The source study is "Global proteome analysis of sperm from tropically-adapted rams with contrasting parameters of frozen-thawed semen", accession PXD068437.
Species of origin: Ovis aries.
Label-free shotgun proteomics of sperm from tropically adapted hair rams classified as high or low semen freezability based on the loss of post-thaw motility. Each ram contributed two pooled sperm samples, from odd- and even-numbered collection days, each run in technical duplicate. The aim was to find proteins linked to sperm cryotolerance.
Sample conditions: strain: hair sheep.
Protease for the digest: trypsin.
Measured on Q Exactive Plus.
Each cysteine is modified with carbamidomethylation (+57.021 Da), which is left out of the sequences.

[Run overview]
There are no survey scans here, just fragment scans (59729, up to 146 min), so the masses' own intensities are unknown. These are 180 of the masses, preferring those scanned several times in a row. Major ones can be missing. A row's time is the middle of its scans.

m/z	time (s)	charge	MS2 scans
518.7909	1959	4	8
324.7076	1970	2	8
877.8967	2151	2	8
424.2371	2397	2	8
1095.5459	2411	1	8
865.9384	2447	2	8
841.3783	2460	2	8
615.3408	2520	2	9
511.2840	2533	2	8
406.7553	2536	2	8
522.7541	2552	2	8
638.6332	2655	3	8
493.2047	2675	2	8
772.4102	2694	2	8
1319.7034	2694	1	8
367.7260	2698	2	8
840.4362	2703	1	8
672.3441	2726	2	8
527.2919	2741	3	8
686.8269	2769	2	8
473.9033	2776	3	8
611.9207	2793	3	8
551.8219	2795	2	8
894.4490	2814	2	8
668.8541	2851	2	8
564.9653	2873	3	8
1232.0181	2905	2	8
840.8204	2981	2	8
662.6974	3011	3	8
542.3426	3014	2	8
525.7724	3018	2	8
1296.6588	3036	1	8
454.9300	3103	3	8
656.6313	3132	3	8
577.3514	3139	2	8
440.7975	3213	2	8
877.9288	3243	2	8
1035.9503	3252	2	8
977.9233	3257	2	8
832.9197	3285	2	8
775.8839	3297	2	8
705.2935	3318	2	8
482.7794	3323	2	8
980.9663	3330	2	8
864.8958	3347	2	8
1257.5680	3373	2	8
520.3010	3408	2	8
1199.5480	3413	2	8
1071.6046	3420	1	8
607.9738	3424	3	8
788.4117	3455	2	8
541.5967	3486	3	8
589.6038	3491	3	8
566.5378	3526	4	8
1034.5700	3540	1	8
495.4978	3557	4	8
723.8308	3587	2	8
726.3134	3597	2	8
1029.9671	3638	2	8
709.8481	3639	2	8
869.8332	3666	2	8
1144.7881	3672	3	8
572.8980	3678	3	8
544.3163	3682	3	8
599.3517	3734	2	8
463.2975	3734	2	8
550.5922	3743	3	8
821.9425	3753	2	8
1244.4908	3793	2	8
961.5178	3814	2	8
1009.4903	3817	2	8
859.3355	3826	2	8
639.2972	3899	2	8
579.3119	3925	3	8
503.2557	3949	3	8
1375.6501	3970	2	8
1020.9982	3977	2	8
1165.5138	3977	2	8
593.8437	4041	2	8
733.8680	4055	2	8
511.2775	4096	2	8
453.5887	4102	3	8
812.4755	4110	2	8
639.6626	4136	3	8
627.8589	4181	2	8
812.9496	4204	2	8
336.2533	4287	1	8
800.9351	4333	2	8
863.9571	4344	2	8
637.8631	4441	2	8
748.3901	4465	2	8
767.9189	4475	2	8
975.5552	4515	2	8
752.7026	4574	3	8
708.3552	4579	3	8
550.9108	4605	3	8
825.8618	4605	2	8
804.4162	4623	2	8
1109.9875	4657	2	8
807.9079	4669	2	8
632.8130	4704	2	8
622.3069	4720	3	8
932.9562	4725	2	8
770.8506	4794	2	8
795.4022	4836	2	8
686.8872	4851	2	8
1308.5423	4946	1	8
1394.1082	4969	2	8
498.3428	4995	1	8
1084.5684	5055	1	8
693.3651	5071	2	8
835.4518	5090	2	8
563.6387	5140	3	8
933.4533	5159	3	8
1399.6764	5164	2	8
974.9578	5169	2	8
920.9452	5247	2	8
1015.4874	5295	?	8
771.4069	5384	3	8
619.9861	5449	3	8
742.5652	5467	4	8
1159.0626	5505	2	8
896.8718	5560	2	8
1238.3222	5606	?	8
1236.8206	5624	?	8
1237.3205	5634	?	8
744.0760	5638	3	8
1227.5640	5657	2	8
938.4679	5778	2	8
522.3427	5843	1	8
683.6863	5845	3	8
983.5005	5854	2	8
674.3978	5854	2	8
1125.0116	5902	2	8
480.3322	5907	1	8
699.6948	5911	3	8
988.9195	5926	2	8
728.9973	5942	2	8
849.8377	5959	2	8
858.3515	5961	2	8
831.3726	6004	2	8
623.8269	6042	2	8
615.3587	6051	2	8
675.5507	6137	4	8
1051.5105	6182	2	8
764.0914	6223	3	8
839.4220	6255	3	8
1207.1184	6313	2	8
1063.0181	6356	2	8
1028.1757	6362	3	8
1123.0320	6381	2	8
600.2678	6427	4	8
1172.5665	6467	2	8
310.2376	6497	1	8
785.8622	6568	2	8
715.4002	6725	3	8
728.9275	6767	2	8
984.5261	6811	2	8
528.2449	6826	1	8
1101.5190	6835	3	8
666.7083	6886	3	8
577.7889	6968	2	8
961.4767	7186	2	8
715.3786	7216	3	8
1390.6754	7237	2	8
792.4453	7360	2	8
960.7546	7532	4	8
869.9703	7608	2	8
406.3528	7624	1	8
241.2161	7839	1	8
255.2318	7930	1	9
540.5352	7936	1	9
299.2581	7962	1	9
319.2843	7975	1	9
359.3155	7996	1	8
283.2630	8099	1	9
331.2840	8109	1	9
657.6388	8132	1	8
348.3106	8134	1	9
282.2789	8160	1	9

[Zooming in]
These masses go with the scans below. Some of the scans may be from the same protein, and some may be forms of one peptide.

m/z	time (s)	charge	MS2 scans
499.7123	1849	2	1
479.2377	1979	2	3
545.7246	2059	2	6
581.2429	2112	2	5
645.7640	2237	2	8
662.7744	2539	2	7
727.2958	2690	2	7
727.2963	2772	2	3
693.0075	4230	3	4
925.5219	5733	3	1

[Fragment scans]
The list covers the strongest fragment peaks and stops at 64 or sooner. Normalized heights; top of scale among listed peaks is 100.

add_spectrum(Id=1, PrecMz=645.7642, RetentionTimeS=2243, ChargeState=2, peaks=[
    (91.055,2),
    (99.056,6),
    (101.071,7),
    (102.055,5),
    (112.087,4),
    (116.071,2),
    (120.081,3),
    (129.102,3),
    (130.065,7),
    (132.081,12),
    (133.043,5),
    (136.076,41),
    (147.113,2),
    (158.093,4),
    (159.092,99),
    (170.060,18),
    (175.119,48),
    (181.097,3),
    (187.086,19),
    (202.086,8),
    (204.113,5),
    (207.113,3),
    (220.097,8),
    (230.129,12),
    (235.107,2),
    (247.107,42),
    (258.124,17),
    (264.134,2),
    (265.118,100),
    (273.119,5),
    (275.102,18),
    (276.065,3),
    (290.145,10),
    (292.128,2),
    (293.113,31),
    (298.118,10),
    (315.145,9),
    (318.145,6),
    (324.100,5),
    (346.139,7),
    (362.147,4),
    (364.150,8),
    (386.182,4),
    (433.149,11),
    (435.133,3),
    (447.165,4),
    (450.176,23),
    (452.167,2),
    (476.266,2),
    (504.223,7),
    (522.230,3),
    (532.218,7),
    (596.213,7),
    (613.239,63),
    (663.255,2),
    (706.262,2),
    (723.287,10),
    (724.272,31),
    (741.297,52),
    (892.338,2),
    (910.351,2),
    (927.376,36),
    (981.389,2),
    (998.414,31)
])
Identified fragments: a2 at 265.118 | Imm-W at 159.092 | y4 at 613.239 | y5 at 741.297 | y1 at 175.119 | Imm-Y at 136.076 | y6 at 927.376 | y5-NH3 at 724.272 | y7 at 998.414 | b2 at 293.113 | y3 at 450.176 | b2-H2O at 275.102 | AW internal at 258.124 | AW-CO internal at 230.129 | y3-NH3 at 433.149 | y5-H2O at 723.287 | y4-H2O++ at 298.118 | y2 at 290.145 | WQ internal at 315.145 | b3 at 364.150 | b3-H2O at 346.139 | Imm-Q at 101.071 | y4-NH3 at 596.213 | b4-H2O at 532.218 | y2-NH3 at 273.119 | a1 at 102.055 | Imm-C(cam) at 133.043 | YC internal at 324.100 | AWQ internal at 386.182 | y1-NH3 at 158.093 | y5-H2O++ at 362.147 | Imm-R-NH3 at 112.087 | CD internal at 276.065 | YA-CO internal at 207.113 | QY internal at 292.128 | y6-NH3 at 910.351 | QY-CO internal at 264.134 | YA internal at 235.107 | y7-NH3 at 981.389
Peptide: EYAWQYCDR
Posterior probability: 99%

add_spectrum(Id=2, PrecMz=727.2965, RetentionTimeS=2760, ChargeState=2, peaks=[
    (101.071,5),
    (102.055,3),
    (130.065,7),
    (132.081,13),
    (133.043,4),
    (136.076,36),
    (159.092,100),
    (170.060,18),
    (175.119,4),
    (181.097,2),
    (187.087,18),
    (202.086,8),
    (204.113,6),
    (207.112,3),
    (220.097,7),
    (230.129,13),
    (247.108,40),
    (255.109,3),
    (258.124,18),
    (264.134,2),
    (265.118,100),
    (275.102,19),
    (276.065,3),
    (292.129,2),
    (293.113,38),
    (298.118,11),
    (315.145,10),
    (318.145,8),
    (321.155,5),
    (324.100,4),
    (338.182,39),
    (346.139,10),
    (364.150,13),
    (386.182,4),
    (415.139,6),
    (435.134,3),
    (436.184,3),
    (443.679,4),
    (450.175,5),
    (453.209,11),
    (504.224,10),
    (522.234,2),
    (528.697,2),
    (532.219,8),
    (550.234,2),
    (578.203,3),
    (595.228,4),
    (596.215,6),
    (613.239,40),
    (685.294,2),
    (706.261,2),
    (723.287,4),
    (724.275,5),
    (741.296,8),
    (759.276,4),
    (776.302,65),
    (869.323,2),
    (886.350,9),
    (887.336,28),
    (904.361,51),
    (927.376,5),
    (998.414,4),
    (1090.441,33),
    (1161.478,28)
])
Compared with scan 1, this peptide measures about 163.06 Da heavier. The peaks in common include scan 1's b2 and b3. Moved by the same mass: scan 1's y1 to 338.182 (y2 here), y2 to 453.209 (y3 here), y3 to 613.239 (y4 here), y4 to 776.302 (y5 here), y5 to 904.361 (y6 here).
Identified fragments: Imm-W at 159.092 | a2 at 265.118 | y5 at 776.302 | y6 at 904.361 | y4 at 613.239 | y2 at 338.182 | b2 at 293.113 | Imm-Y at 136.076 | y7 at 1090.441 | y6-NH3 at 887.336 | y8 at 1161.478 | b2-H2O at 275.102 | AW internal at 258.124 | b3 at 364.150 | AW-CO internal at 230.129 | y3 at 453.209 | WQ internal at 315.145 | b3-H2O at 346.139 | y6-H2O at 886.350 | b4-H2O at 532.219 | y4-NH3 at 596.215 | Imm-Q at 101.071 | y2-NH3 at 321.155 | AWQ internal at 386.182 | y6-H2O++ at 443.679 | y5-NH3 at 759.276 | y4-H2O at 595.228 | Imm-C(cam) at 133.043 | YC internal at 324.100 | a1 at 102.055 | CD internal at 276.065 | y3-NH3 at 436.184 | QY internal at 292.129 | b4 at 550.234 | a4 at 522.234 | QY-CO internal at 264.134
Peptide: EYAWQYCDRY
Posterior probability: 99%

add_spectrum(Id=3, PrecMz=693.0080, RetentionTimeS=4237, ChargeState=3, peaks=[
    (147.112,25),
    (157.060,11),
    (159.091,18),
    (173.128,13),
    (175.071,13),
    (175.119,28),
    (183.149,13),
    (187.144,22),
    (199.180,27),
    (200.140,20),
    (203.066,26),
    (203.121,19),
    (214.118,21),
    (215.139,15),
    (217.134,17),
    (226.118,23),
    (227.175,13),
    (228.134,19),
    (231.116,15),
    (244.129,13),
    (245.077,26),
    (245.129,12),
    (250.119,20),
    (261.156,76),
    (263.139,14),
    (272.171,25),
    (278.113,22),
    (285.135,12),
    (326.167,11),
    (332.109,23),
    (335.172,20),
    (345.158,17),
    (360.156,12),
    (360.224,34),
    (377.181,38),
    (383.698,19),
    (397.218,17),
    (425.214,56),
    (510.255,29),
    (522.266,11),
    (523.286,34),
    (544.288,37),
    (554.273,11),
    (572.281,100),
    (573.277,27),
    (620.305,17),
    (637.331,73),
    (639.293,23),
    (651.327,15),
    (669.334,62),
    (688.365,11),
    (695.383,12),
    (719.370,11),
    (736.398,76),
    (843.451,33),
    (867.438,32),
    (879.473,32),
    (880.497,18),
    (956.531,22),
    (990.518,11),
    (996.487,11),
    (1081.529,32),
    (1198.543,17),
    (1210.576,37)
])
Identified fragments: b5 at 572.281 | y2 at 261.156 | y6 at 736.398 | y5 at 637.331 | b6 at 669.334 | b4 at 425.214 | VNY internal at 377.181 | b11 at 1210.576 | a5 at 544.288 | y3 at 360.224 | y4 at 523.286 | y7 at 867.438 | b10 at 1081.529 | b8 at 879.473 | PPLSD internal at 510.255 | SD internal at 203.066 | DE internal at 245.077 | y1 at 147.112 | SDE internal at 332.109 | PPLSDE internal at 639.293 | NY internal at 278.113 | VN internal at 214.118 | b6++ at 335.172 | NY-CO internal at 250.119 | MV-CO internal at 203.121 | b7++ at 383.698 | FP-CO internal at 217.134 | y10 at 1198.543 | a4 at 397.218 | y5-NH3 at 620.305 | MVN internal at 345.158 | MV internal at 231.116 | b6-H2O at 651.327 | YV internal at 263.139 | y2-NH3 at 244.129 | b2 at 175.071 | HF internal at 285.135 | EMV internal at 360.156 | FP internal at 245.129 | b5-H2O at 554.273 | b6-H2O++ at 326.167 | y6-NH3 at 719.370 | b2-H2O at 157.060 | y8 at 996.487
Peptide: SSLHFPPLSDEMVNYVNK
Posterior probability: 99%

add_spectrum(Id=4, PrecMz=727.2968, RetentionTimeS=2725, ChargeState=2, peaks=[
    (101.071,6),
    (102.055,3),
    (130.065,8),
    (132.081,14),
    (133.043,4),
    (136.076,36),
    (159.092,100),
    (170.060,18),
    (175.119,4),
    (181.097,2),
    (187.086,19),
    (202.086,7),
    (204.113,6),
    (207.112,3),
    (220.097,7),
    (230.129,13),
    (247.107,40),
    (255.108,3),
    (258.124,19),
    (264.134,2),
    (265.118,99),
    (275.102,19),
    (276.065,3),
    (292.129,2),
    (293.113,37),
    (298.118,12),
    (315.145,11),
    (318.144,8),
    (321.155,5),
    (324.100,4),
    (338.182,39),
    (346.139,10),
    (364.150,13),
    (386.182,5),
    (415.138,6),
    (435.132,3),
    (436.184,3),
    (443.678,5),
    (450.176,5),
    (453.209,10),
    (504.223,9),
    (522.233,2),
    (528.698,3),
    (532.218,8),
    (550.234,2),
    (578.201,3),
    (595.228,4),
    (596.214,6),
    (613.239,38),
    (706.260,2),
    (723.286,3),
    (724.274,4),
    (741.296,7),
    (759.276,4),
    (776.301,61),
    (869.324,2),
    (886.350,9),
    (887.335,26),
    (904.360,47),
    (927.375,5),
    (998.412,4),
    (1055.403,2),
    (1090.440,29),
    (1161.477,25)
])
The same precursor as scan 2. Recurring here: scan 2's b4, y2, y3, y4, y5, y6, y7 and y8.
Identified fragments: Imm-W at 159.092 | a2 at 265.118 | y5 at 776.301 | y6 at 904.360 | y2 at 338.182 | y4 at 613.239 | b2 at 293.113 | Imm-Y at 136.076 | y7 at 1090.440 | y6-NH3 at 887.335 | y8 at 1161.477 | b2-H2O at 275.102 | AW internal at 258.124 | AW-CO internal at 230.129 | b3 at 364.150 | WQ internal at 315.145 | b3-H2O at 346.139 | y3 at 453.209 | y6-H2O at 886.350 | b4-H2O at 532.218 | y4-NH3 at 596.214 | Imm-Q at 101.071 | y2-NH3 at 321.155 | AWQ internal at 386.182 | y6-H2O++ at 443.678 | Imm-C(cam) at 133.043 | YC internal at 324.100 | y5-NH3 at 759.276 | y4-H2O at 595.228 | a1 at 102.055 | CD internal at 276.065 | y3-NH3 at 436.184 | a4 at 522.233 | QY internal at 292.129 | QY-CO internal at 264.134 | b4 at 550.234
Peptide: EYAWQYCDRY
Posterior probability: 99%

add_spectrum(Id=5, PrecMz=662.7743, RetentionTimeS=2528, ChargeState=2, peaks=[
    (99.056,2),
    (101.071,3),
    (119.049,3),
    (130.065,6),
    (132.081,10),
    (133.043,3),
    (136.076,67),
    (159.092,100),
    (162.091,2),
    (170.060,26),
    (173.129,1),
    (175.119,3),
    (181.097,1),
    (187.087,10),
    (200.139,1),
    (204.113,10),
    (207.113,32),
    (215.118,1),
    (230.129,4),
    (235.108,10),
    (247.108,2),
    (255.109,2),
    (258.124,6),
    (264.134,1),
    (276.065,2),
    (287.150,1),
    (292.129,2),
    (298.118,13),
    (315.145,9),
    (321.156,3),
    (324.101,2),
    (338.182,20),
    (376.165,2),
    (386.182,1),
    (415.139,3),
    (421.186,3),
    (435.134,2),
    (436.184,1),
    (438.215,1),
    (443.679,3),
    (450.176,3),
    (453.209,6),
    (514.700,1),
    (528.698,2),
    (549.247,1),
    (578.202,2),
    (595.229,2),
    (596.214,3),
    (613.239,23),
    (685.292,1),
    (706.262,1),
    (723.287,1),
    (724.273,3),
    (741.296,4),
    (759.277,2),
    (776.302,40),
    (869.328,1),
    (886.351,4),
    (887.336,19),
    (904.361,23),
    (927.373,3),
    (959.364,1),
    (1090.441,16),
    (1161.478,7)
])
Compared with scan 2, this peptide measures about 129.04 Da lighter. The peaks in common include scan 2's y2, y3, y4, y5, y6, y7 and y8. Shifted by that mass: that scan's b3 to 235.108 (b2 here), b4 to 421.186 (b3 here).
Identified fragments: Imm-W at 159.092 | Imm-Y at 136.076 | y5 at 776.302 | a2 at 207.113 | y6 at 904.361 | y4 at 613.239 | y2 at 338.182 | y6-NH3 at 887.336 | y7 at 1090.441 | y4-H2O++ at 298.118 | b2 at 235.108 | WQ internal at 315.145 | y8 at 1161.478 | AW internal at 258.124 | y3 at 453.209 | y6-H2O at 886.351 | AW-CO internal at 230.129 | b3 at 421.186 | y4-NH3 at 596.214 | Imm-Q at 101.071 | Imm-C(cam) at 133.043 | y6-H2O++ at 443.679 | y2-NH3 at 321.156 | y5-NH3 at 759.277 | y4-H2O at 595.229 | YC internal at 324.101 | QY internal at 292.129 | CD internal at 276.065 | y3-NH3 at 436.184 | AWQ internal at 386.182 | WQ-CO internal at 287.150 | b4 at 549.247 | QY-CO internal at 264.134
Peptide: YAWQYCDRY
Posterior probability: 99%

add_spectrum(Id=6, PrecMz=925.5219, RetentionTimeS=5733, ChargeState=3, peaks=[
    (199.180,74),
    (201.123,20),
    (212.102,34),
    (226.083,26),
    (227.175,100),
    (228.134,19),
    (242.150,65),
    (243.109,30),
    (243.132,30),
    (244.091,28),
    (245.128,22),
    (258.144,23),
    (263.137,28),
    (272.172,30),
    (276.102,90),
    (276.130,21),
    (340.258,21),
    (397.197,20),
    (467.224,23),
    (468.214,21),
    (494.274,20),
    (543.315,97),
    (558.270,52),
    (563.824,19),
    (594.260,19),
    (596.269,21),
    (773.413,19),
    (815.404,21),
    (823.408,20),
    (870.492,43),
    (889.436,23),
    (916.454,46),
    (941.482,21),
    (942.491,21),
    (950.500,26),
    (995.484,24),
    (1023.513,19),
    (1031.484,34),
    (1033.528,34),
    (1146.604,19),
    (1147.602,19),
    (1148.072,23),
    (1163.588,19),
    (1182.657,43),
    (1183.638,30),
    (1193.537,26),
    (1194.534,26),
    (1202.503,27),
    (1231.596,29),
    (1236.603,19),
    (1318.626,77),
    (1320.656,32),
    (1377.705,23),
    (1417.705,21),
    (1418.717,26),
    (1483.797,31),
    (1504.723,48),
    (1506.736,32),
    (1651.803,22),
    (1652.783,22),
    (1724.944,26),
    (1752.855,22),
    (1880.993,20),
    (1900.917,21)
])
Identified fragments: b2 at 227.175 | y5 at 543.315 | a2 at 199.180 | VAA internal at 242.150 | b18-NH3++ at 870.492 | y13 at 1483.797 | y16 at 1724.944 | b3 at 340.258 | y18 at 1880.993 | AGV internal at 228.134
Peptide: LLIEPTAGVGVAAVLSQHFQTVPAEVK
Posterior probability: 50%

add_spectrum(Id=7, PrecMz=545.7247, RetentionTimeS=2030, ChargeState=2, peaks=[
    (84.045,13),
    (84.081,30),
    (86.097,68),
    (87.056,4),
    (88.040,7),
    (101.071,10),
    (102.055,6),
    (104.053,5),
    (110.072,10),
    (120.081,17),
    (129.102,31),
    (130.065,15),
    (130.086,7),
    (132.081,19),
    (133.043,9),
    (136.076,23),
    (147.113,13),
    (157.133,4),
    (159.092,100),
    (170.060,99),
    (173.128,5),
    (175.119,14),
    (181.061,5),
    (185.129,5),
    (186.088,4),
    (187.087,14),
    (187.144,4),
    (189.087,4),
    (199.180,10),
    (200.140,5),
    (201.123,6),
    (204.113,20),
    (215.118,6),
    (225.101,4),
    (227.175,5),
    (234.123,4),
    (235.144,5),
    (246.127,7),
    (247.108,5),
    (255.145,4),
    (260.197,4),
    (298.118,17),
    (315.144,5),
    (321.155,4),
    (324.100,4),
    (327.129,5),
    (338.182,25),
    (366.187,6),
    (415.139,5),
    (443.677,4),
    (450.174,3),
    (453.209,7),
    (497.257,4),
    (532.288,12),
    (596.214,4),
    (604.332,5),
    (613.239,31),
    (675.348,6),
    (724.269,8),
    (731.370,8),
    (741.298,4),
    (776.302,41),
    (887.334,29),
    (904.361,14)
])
Compared with scan 5, the neutral mass is about 234.10 Da lighter. Shared peaks include that scan's y2, y3, y4, y5 and y6. Shifted by that mass: that scan's b4 to 315.144 (b2 here).
Identified fragments: Imm-W at 159.092 | y5 at 776.302 | y4 at 613.239 | y6-NH3 at 887.334 | y2 at 338.182 | Imm-Y at 136.076 | b2-NH3 at 298.118 | y6 at 904.361 | Imm-Q-NH3 at 84.045 | Imm-Q at 101.071 | Imm-C(cam) at 133.043 | y3 at 453.209 | Imm-D at 88.040 | b2 at 315.144 | y4-NH3 at 596.214 | y6-H2O++ at 443.677 | y2-NH3 at 321.155
Peptide: WQYCDRY
Posterior probability: 99%

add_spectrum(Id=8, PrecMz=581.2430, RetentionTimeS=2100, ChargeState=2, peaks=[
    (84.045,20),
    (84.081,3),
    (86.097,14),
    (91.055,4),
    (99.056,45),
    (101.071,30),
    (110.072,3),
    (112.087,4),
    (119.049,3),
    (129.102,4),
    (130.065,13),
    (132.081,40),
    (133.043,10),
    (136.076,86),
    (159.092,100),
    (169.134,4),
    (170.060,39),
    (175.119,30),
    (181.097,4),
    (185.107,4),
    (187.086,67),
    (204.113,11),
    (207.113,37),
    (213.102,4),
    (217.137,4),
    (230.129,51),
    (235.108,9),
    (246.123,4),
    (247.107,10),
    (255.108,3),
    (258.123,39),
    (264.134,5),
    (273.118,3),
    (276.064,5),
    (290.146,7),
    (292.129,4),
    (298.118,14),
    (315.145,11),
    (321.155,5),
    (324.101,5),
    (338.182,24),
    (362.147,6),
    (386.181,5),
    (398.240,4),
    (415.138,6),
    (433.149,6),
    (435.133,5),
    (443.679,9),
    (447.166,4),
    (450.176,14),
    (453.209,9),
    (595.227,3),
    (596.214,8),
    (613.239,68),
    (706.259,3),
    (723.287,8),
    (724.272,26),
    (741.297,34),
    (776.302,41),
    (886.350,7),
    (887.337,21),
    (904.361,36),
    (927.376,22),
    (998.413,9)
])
Compared with scan 1, this peptide measures about 129.04 Da lighter. Recurring here: scan 1's y1, y2, y3, y4, y5, y6 and y7. Moved by the same mass: that scan's b3 to 235.108 (b2 here).
Identified fragments: Imm-W at 159.092 | Imm-Y at 136.076 | y4 at 613.239 | AW-CO internal at 230.129 | AW internal at 258.123 | a2 at 207.113 | y5 at 741.297 | y1 at 175.119 | Imm-Q at 101.071 | y5-NH3 at 724.272 | y6 at 927.376 | Imm-Q-NH3 at 84.045 | y3 at 450.176 | y4-H2O++ at 298.118 | WQ internal at 315.145 | Imm-C(cam) at 133.043 | y7 at 998.413 | b2 at 235.108 | y4-NH3 at 596.214 | y5-H2O at 723.287 | y2 at 290.146 | y3-NH3 at 433.149 | y5-H2O++ at 362.147 | YC internal at 324.101 | AWQ internal at 386.181 | CD internal at 276.064 | QY-CO internal at 264.134 | Imm-R-NH3 at 112.087 | QY internal at 292.129 | y2-NH3 at 273.118 | y4-H2O at 595.227
Peptide: YAWQYCDR
Posterior probability: 99%

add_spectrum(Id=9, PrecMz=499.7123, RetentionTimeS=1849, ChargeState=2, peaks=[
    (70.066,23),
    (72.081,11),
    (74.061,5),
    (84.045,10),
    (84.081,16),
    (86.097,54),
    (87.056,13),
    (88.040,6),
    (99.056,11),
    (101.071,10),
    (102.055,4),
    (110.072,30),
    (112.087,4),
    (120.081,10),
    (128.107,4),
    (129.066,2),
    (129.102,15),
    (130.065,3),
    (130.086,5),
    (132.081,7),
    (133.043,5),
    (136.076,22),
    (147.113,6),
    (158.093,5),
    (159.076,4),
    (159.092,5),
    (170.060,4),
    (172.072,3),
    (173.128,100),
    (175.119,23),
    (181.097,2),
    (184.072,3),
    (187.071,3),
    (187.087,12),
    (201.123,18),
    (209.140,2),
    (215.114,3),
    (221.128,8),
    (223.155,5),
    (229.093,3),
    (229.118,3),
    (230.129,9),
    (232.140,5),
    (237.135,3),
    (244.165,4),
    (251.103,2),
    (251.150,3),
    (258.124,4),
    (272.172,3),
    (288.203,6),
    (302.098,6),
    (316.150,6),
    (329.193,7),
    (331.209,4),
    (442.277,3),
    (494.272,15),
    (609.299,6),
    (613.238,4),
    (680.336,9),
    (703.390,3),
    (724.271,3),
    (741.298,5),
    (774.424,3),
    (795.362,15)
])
Against scan 8, the neutral mass is about 163.06 Da lighter. Shared peaks include that scan's y1, y4 and y5.
Identified fragments: y1 at 175.119 | Imm-Y at 136.076 | Imm-Q-NH3 at 84.045 | Imm-Q at 101.071 | a2 at 230.129 | Imm-D at 88.040 | Imm-W at 159.092 | y1-NH3 at 158.093 | y5 at 741.298 | Imm-C(cam) at 133.043 | b2 at 258.124 | y4 at 613.238 | Imm-R-NH3 at 112.087 | y5-NH3 at 724.271
Peptide: AWQYCDR
Posterior probability: 55%

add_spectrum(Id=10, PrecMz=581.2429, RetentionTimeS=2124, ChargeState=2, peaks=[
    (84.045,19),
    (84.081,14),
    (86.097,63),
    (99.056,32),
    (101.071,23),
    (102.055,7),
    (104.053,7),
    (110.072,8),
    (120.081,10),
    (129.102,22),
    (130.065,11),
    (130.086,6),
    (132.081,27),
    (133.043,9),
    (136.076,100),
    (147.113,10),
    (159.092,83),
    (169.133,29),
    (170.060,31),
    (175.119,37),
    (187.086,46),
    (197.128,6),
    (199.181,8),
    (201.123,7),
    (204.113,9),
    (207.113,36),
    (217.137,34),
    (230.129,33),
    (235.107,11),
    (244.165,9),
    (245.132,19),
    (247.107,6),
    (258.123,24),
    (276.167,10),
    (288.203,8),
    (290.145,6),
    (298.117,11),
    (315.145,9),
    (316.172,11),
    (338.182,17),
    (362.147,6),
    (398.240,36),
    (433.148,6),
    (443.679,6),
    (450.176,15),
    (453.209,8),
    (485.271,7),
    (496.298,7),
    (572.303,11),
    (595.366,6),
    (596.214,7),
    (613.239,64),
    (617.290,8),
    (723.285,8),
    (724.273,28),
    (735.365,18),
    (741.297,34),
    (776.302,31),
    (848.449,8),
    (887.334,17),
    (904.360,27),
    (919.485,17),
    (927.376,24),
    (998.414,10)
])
The same precursor as scan 8 and at about the same time. The peaks in common include scan 8's b2, y1, y2, y3, y4, y5, y6 and y7.
Identified fragments: Imm-Y at 136.076 | Imm-W at 159.092 | y4 at 613.239 | y1 at 175.119 | a2 at 207.113 | y5 at 741.297 | y5-NH3 at 724.273 | y6 at 927.376 | Imm-Q at 101.071 | Imm-Q-NH3 at 84.045 | y3 at 450.176 | y4-H2O++ at 298.117 | b2 at 235.107 | y7 at 998.414 | Imm-C(cam) at 133.043 | y5-H2O at 723.285 | y4-NH3 at 596.214 | y2 at 290.145 | y3-NH3 at 433.148 | y5-H2O++ at 362.147
Peptide: YAWQYCDR
Posterior probability: 99%

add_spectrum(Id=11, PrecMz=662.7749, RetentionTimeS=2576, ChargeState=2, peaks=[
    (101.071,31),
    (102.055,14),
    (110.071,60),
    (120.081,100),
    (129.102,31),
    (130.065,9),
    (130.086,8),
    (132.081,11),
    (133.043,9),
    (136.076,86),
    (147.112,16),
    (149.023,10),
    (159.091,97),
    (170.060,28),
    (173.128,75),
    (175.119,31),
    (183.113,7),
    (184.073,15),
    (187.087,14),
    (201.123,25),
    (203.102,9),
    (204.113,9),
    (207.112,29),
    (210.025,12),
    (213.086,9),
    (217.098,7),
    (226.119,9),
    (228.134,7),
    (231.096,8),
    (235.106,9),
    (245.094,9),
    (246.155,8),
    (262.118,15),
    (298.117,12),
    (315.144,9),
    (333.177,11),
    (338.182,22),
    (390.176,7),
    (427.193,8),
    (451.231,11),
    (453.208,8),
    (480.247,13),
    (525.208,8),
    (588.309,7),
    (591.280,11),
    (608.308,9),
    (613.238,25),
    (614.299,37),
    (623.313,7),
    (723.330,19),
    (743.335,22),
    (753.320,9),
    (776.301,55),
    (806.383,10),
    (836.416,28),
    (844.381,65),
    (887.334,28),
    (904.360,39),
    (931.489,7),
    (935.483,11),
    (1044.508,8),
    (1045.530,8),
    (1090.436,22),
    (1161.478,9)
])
Same precursor as scan 5. Recurring here: scan 5's b2, y2, y3, y4, y5, y6, y7 and y8.
Identified fragments: Imm-W at 159.091 | Imm-Y at 136.076 | y5 at 776.301 | y6 at 904.360 | Imm-Q at 101.071 | a2 at 207.112 | y6-NH3 at 887.334 | y4 at 613.238 | y2 at 338.182 | y7 at 1090.436 | y4-H2O++ at 298.117 | b2 at 235.106 | y8 at 1161.478 | Imm-C(cam) at 133.043 | y3 at 453.208 | b2-H2O at 217.098
Peptide: YAWQYCDRY
Posterior probability: 99%

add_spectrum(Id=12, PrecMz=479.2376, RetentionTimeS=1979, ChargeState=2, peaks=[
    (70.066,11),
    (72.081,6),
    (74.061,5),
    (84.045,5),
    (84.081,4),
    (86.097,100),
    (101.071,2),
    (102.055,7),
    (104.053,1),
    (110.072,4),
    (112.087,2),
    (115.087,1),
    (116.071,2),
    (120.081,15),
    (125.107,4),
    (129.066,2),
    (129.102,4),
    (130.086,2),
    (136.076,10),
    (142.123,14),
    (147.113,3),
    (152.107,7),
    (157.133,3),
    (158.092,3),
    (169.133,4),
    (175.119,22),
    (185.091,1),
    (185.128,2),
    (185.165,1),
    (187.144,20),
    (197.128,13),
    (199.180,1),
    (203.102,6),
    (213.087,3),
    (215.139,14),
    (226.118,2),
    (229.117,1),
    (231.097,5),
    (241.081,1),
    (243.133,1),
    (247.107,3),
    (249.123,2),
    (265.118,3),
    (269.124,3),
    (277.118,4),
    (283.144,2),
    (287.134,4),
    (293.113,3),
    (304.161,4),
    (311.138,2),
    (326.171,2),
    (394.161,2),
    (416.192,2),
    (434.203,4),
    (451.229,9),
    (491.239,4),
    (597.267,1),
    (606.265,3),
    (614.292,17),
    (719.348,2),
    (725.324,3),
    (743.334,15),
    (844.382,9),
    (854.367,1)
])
Identified fragments: Imm-L/I at 86.097 | y1 at 175.119 | a2 at 187.144 | y4 at 614.292 | y5 at 743.334 | Imm-F at 120.081 | b2 at 215.139 | b2-H2O at 197.128 | Imm-Y at 136.076 | y6 at 844.382 | y3 at 451.229 | Imm-E at 102.055 | TE-CO internal at 203.102 | Imm-T at 74.061 | TE internal at 231.097 | Imm-E-H2O at 84.045 | y2-NH3 at 287.134 | y3-NH3 at 434.203 | y2 at 304.161 | FE internal at 277.118 | y1-NH3 at 158.092 | EY-CO internal at 265.118 | EY internal at 293.113 | y5-H2O at 725.324 | TE-H2O internal at 213.087 | YF-CO internal at 283.144 | Imm-R-NH3 at 112.087 | b3-H2O at 326.171 | TEY internal at 394.161 | FE-CO internal at 249.123 | YF internal at 311.138 | y4-NH3 at 597.267
Peptide: LTEYFER
Posterior probability: 99%

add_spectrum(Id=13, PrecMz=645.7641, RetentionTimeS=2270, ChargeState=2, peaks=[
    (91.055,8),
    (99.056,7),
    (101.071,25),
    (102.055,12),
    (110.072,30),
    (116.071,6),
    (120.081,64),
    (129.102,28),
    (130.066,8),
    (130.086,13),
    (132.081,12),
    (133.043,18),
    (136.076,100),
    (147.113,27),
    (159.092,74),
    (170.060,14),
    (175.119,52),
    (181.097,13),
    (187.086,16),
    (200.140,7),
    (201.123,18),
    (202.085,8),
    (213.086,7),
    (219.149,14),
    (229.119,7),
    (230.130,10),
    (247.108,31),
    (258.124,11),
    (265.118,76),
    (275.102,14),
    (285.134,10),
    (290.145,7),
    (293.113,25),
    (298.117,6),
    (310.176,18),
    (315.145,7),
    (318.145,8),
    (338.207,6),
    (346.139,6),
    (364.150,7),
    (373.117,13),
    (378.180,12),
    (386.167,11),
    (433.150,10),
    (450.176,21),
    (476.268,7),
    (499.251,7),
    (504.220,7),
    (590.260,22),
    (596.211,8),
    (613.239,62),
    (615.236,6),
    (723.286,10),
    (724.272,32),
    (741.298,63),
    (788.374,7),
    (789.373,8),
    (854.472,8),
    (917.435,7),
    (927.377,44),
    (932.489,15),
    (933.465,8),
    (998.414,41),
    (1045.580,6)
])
The same precursor as scan 1 and at about the same time. The peaks in common include that scan's b3, y1, y2, y3, y4, y5, y6 and y7.
Identified fragments: Imm-Y at 136.076 | a2 at 265.118 | Imm-W at 159.092 | y5 at 741.298 | y4 at 613.239 | y1 at 175.119 | y6 at 927.377 | y7 at 998.414 | y5-NH3 at 724.272 | b2 at 293.113 | Imm-Q at 101.071 | y3 at 450.176 | Imm-C(cam) at 133.043 | b2-H2O at 275.102 | a1 at 102.055 | AW internal at 258.124 | AW-CO internal at 230.130 | y3-NH3 at 433.150 | y5-H2O at 723.286 | y4-NH3 at 596.211 | WQ internal at 315.145 | y2 at 290.145 | b3 at 364.150 | y4-H2O++ at 298.117 | b3-H2O at 346.139
Peptide: EYAWQYCDR
Posterior probability: 99%

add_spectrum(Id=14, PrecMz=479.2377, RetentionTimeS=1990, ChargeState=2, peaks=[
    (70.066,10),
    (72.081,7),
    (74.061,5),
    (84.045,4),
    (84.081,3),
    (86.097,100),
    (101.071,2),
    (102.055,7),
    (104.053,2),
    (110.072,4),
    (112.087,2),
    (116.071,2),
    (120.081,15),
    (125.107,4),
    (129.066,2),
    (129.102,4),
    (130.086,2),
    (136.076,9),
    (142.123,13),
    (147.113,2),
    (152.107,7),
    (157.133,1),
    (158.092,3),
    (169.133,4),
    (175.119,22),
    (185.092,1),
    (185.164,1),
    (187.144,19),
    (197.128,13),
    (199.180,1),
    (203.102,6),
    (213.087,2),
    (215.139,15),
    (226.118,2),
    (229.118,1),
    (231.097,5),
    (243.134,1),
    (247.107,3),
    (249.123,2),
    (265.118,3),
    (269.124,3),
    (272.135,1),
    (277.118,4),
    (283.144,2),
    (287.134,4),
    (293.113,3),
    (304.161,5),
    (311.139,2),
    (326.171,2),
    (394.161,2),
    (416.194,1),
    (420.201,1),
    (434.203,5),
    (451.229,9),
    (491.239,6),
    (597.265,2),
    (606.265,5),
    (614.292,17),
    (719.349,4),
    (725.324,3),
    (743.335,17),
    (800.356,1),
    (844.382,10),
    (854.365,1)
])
The same precursor as scan 12 and at about the same time. Recurring here: scan 12's b2, y1, y2, y3, y4, y5 and y6.
Identified fragments: Imm-L/I at 86.097 | y1 at 175.119 | a2 at 187.144 | y4 at 614.292 | y5 at 743.335 | Imm-F at 120.081 | b2 at 215.139 | b2-H2O at 197.128 | y6 at 844.382 | y3 at 451.229 | Imm-Y at 136.076 | Imm-E at 102.055 | TE-CO internal at 203.102 | Imm-T at 74.061 | TE internal at 231.097 | y2 at 304.161 | y3-NH3 at 434.203 | Imm-E-H2O at 84.045 | y2-NH3 at 287.134 | FE internal at 277.118 | y5-H2O at 725.324 | y1-NH3 at 158.092 | EY internal at 293.113 | EY-CO internal at 265.118 | TE-H2O internal at 213.087 | YF-CO internal at 283.144 | Imm-R-NH3 at 112.087 | b3-H2O at 326.171 | FE-CO internal at 249.123 | TEY internal at 394.161 | YF internal at 311.139 | y4-NH3 at 597.265
Peptide: LTEYFER
Posterior probability: 99%

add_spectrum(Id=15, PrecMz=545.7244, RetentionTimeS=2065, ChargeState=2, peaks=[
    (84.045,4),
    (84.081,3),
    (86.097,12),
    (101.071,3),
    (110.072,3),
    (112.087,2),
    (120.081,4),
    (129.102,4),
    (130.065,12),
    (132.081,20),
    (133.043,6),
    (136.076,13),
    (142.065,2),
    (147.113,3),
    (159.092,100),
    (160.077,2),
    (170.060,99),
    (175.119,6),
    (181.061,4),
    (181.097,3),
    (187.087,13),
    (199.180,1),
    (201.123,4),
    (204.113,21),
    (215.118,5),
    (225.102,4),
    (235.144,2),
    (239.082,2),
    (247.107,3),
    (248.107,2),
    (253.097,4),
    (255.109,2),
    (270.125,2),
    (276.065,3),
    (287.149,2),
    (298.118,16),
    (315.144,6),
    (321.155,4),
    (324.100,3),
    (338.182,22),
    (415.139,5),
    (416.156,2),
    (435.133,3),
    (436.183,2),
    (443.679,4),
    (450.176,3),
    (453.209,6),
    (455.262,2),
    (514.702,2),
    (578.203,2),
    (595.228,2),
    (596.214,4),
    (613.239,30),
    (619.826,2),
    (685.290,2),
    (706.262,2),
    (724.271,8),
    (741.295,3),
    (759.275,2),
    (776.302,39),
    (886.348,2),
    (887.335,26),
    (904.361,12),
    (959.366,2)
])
Same precursor as scan 7. The peaks in common include that scan's b2, y2, y3, y4, y5 and y6.
Identified fragments: Imm-W at 159.092 | y5 at 776.302 | y4 at 613.239 | y6-NH3 at 887.335 | y2 at 338.182 | b2-NH3 at 298.118 | Imm-Y at 136.076 | y6 at 904.361 | y3 at 453.209 | Imm-C(cam) at 133.043 | b2 at 315.144 | Imm-Q-NH3 at 84.045 | y2-NH3 at 321.155 | y6-H2O++ at 443.679 | y4-NH3 at 596.214 | YC internal at 324.100 | CD internal at 276.065 | Imm-Q at 101.071 | y4-H2O at 595.228 | y3-NH3 at 436.183 | y6-H2O at 886.348 | Imm-R-NH3 at 112.087 | a2 at 287.149 | y5-NH3 at 759.275
Peptide: WQYCDRY
Posterior probability: 99%

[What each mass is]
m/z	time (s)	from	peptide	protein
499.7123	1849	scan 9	AWQYCDR (uncertain)	BSP5, if the peptide is right
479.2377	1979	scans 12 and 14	LTEYFER	BSP5
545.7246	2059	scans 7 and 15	WQYCDRY	BSP5
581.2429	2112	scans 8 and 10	YAWQYCDR	BSP5
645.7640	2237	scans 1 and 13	EYAWQYCDR	BSP5
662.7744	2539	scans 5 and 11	YAWQYCDRY	BSP5
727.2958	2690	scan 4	EYAWQYCDRY	BSP5
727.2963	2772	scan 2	EYAWQYCDRY	BSP5
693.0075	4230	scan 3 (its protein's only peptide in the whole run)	SSLHFPPLSDEMVNYVNK	CTSB (rests on one peptide)
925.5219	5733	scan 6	LLIEPTAGVGVAAVLSQHFQTVPAEVK (uncertain)	SRR, if the peptide is right

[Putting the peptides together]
- Scans 1, 2, 4, 5, 7, 8, 10, 11, 12, 13, 14 and 15: 6 peptides of Binder of sperm 5 (BSP5, A0AC11CGR6). These scans cover residues 136-152 of its 152 residues. Scan 9 may belong here too.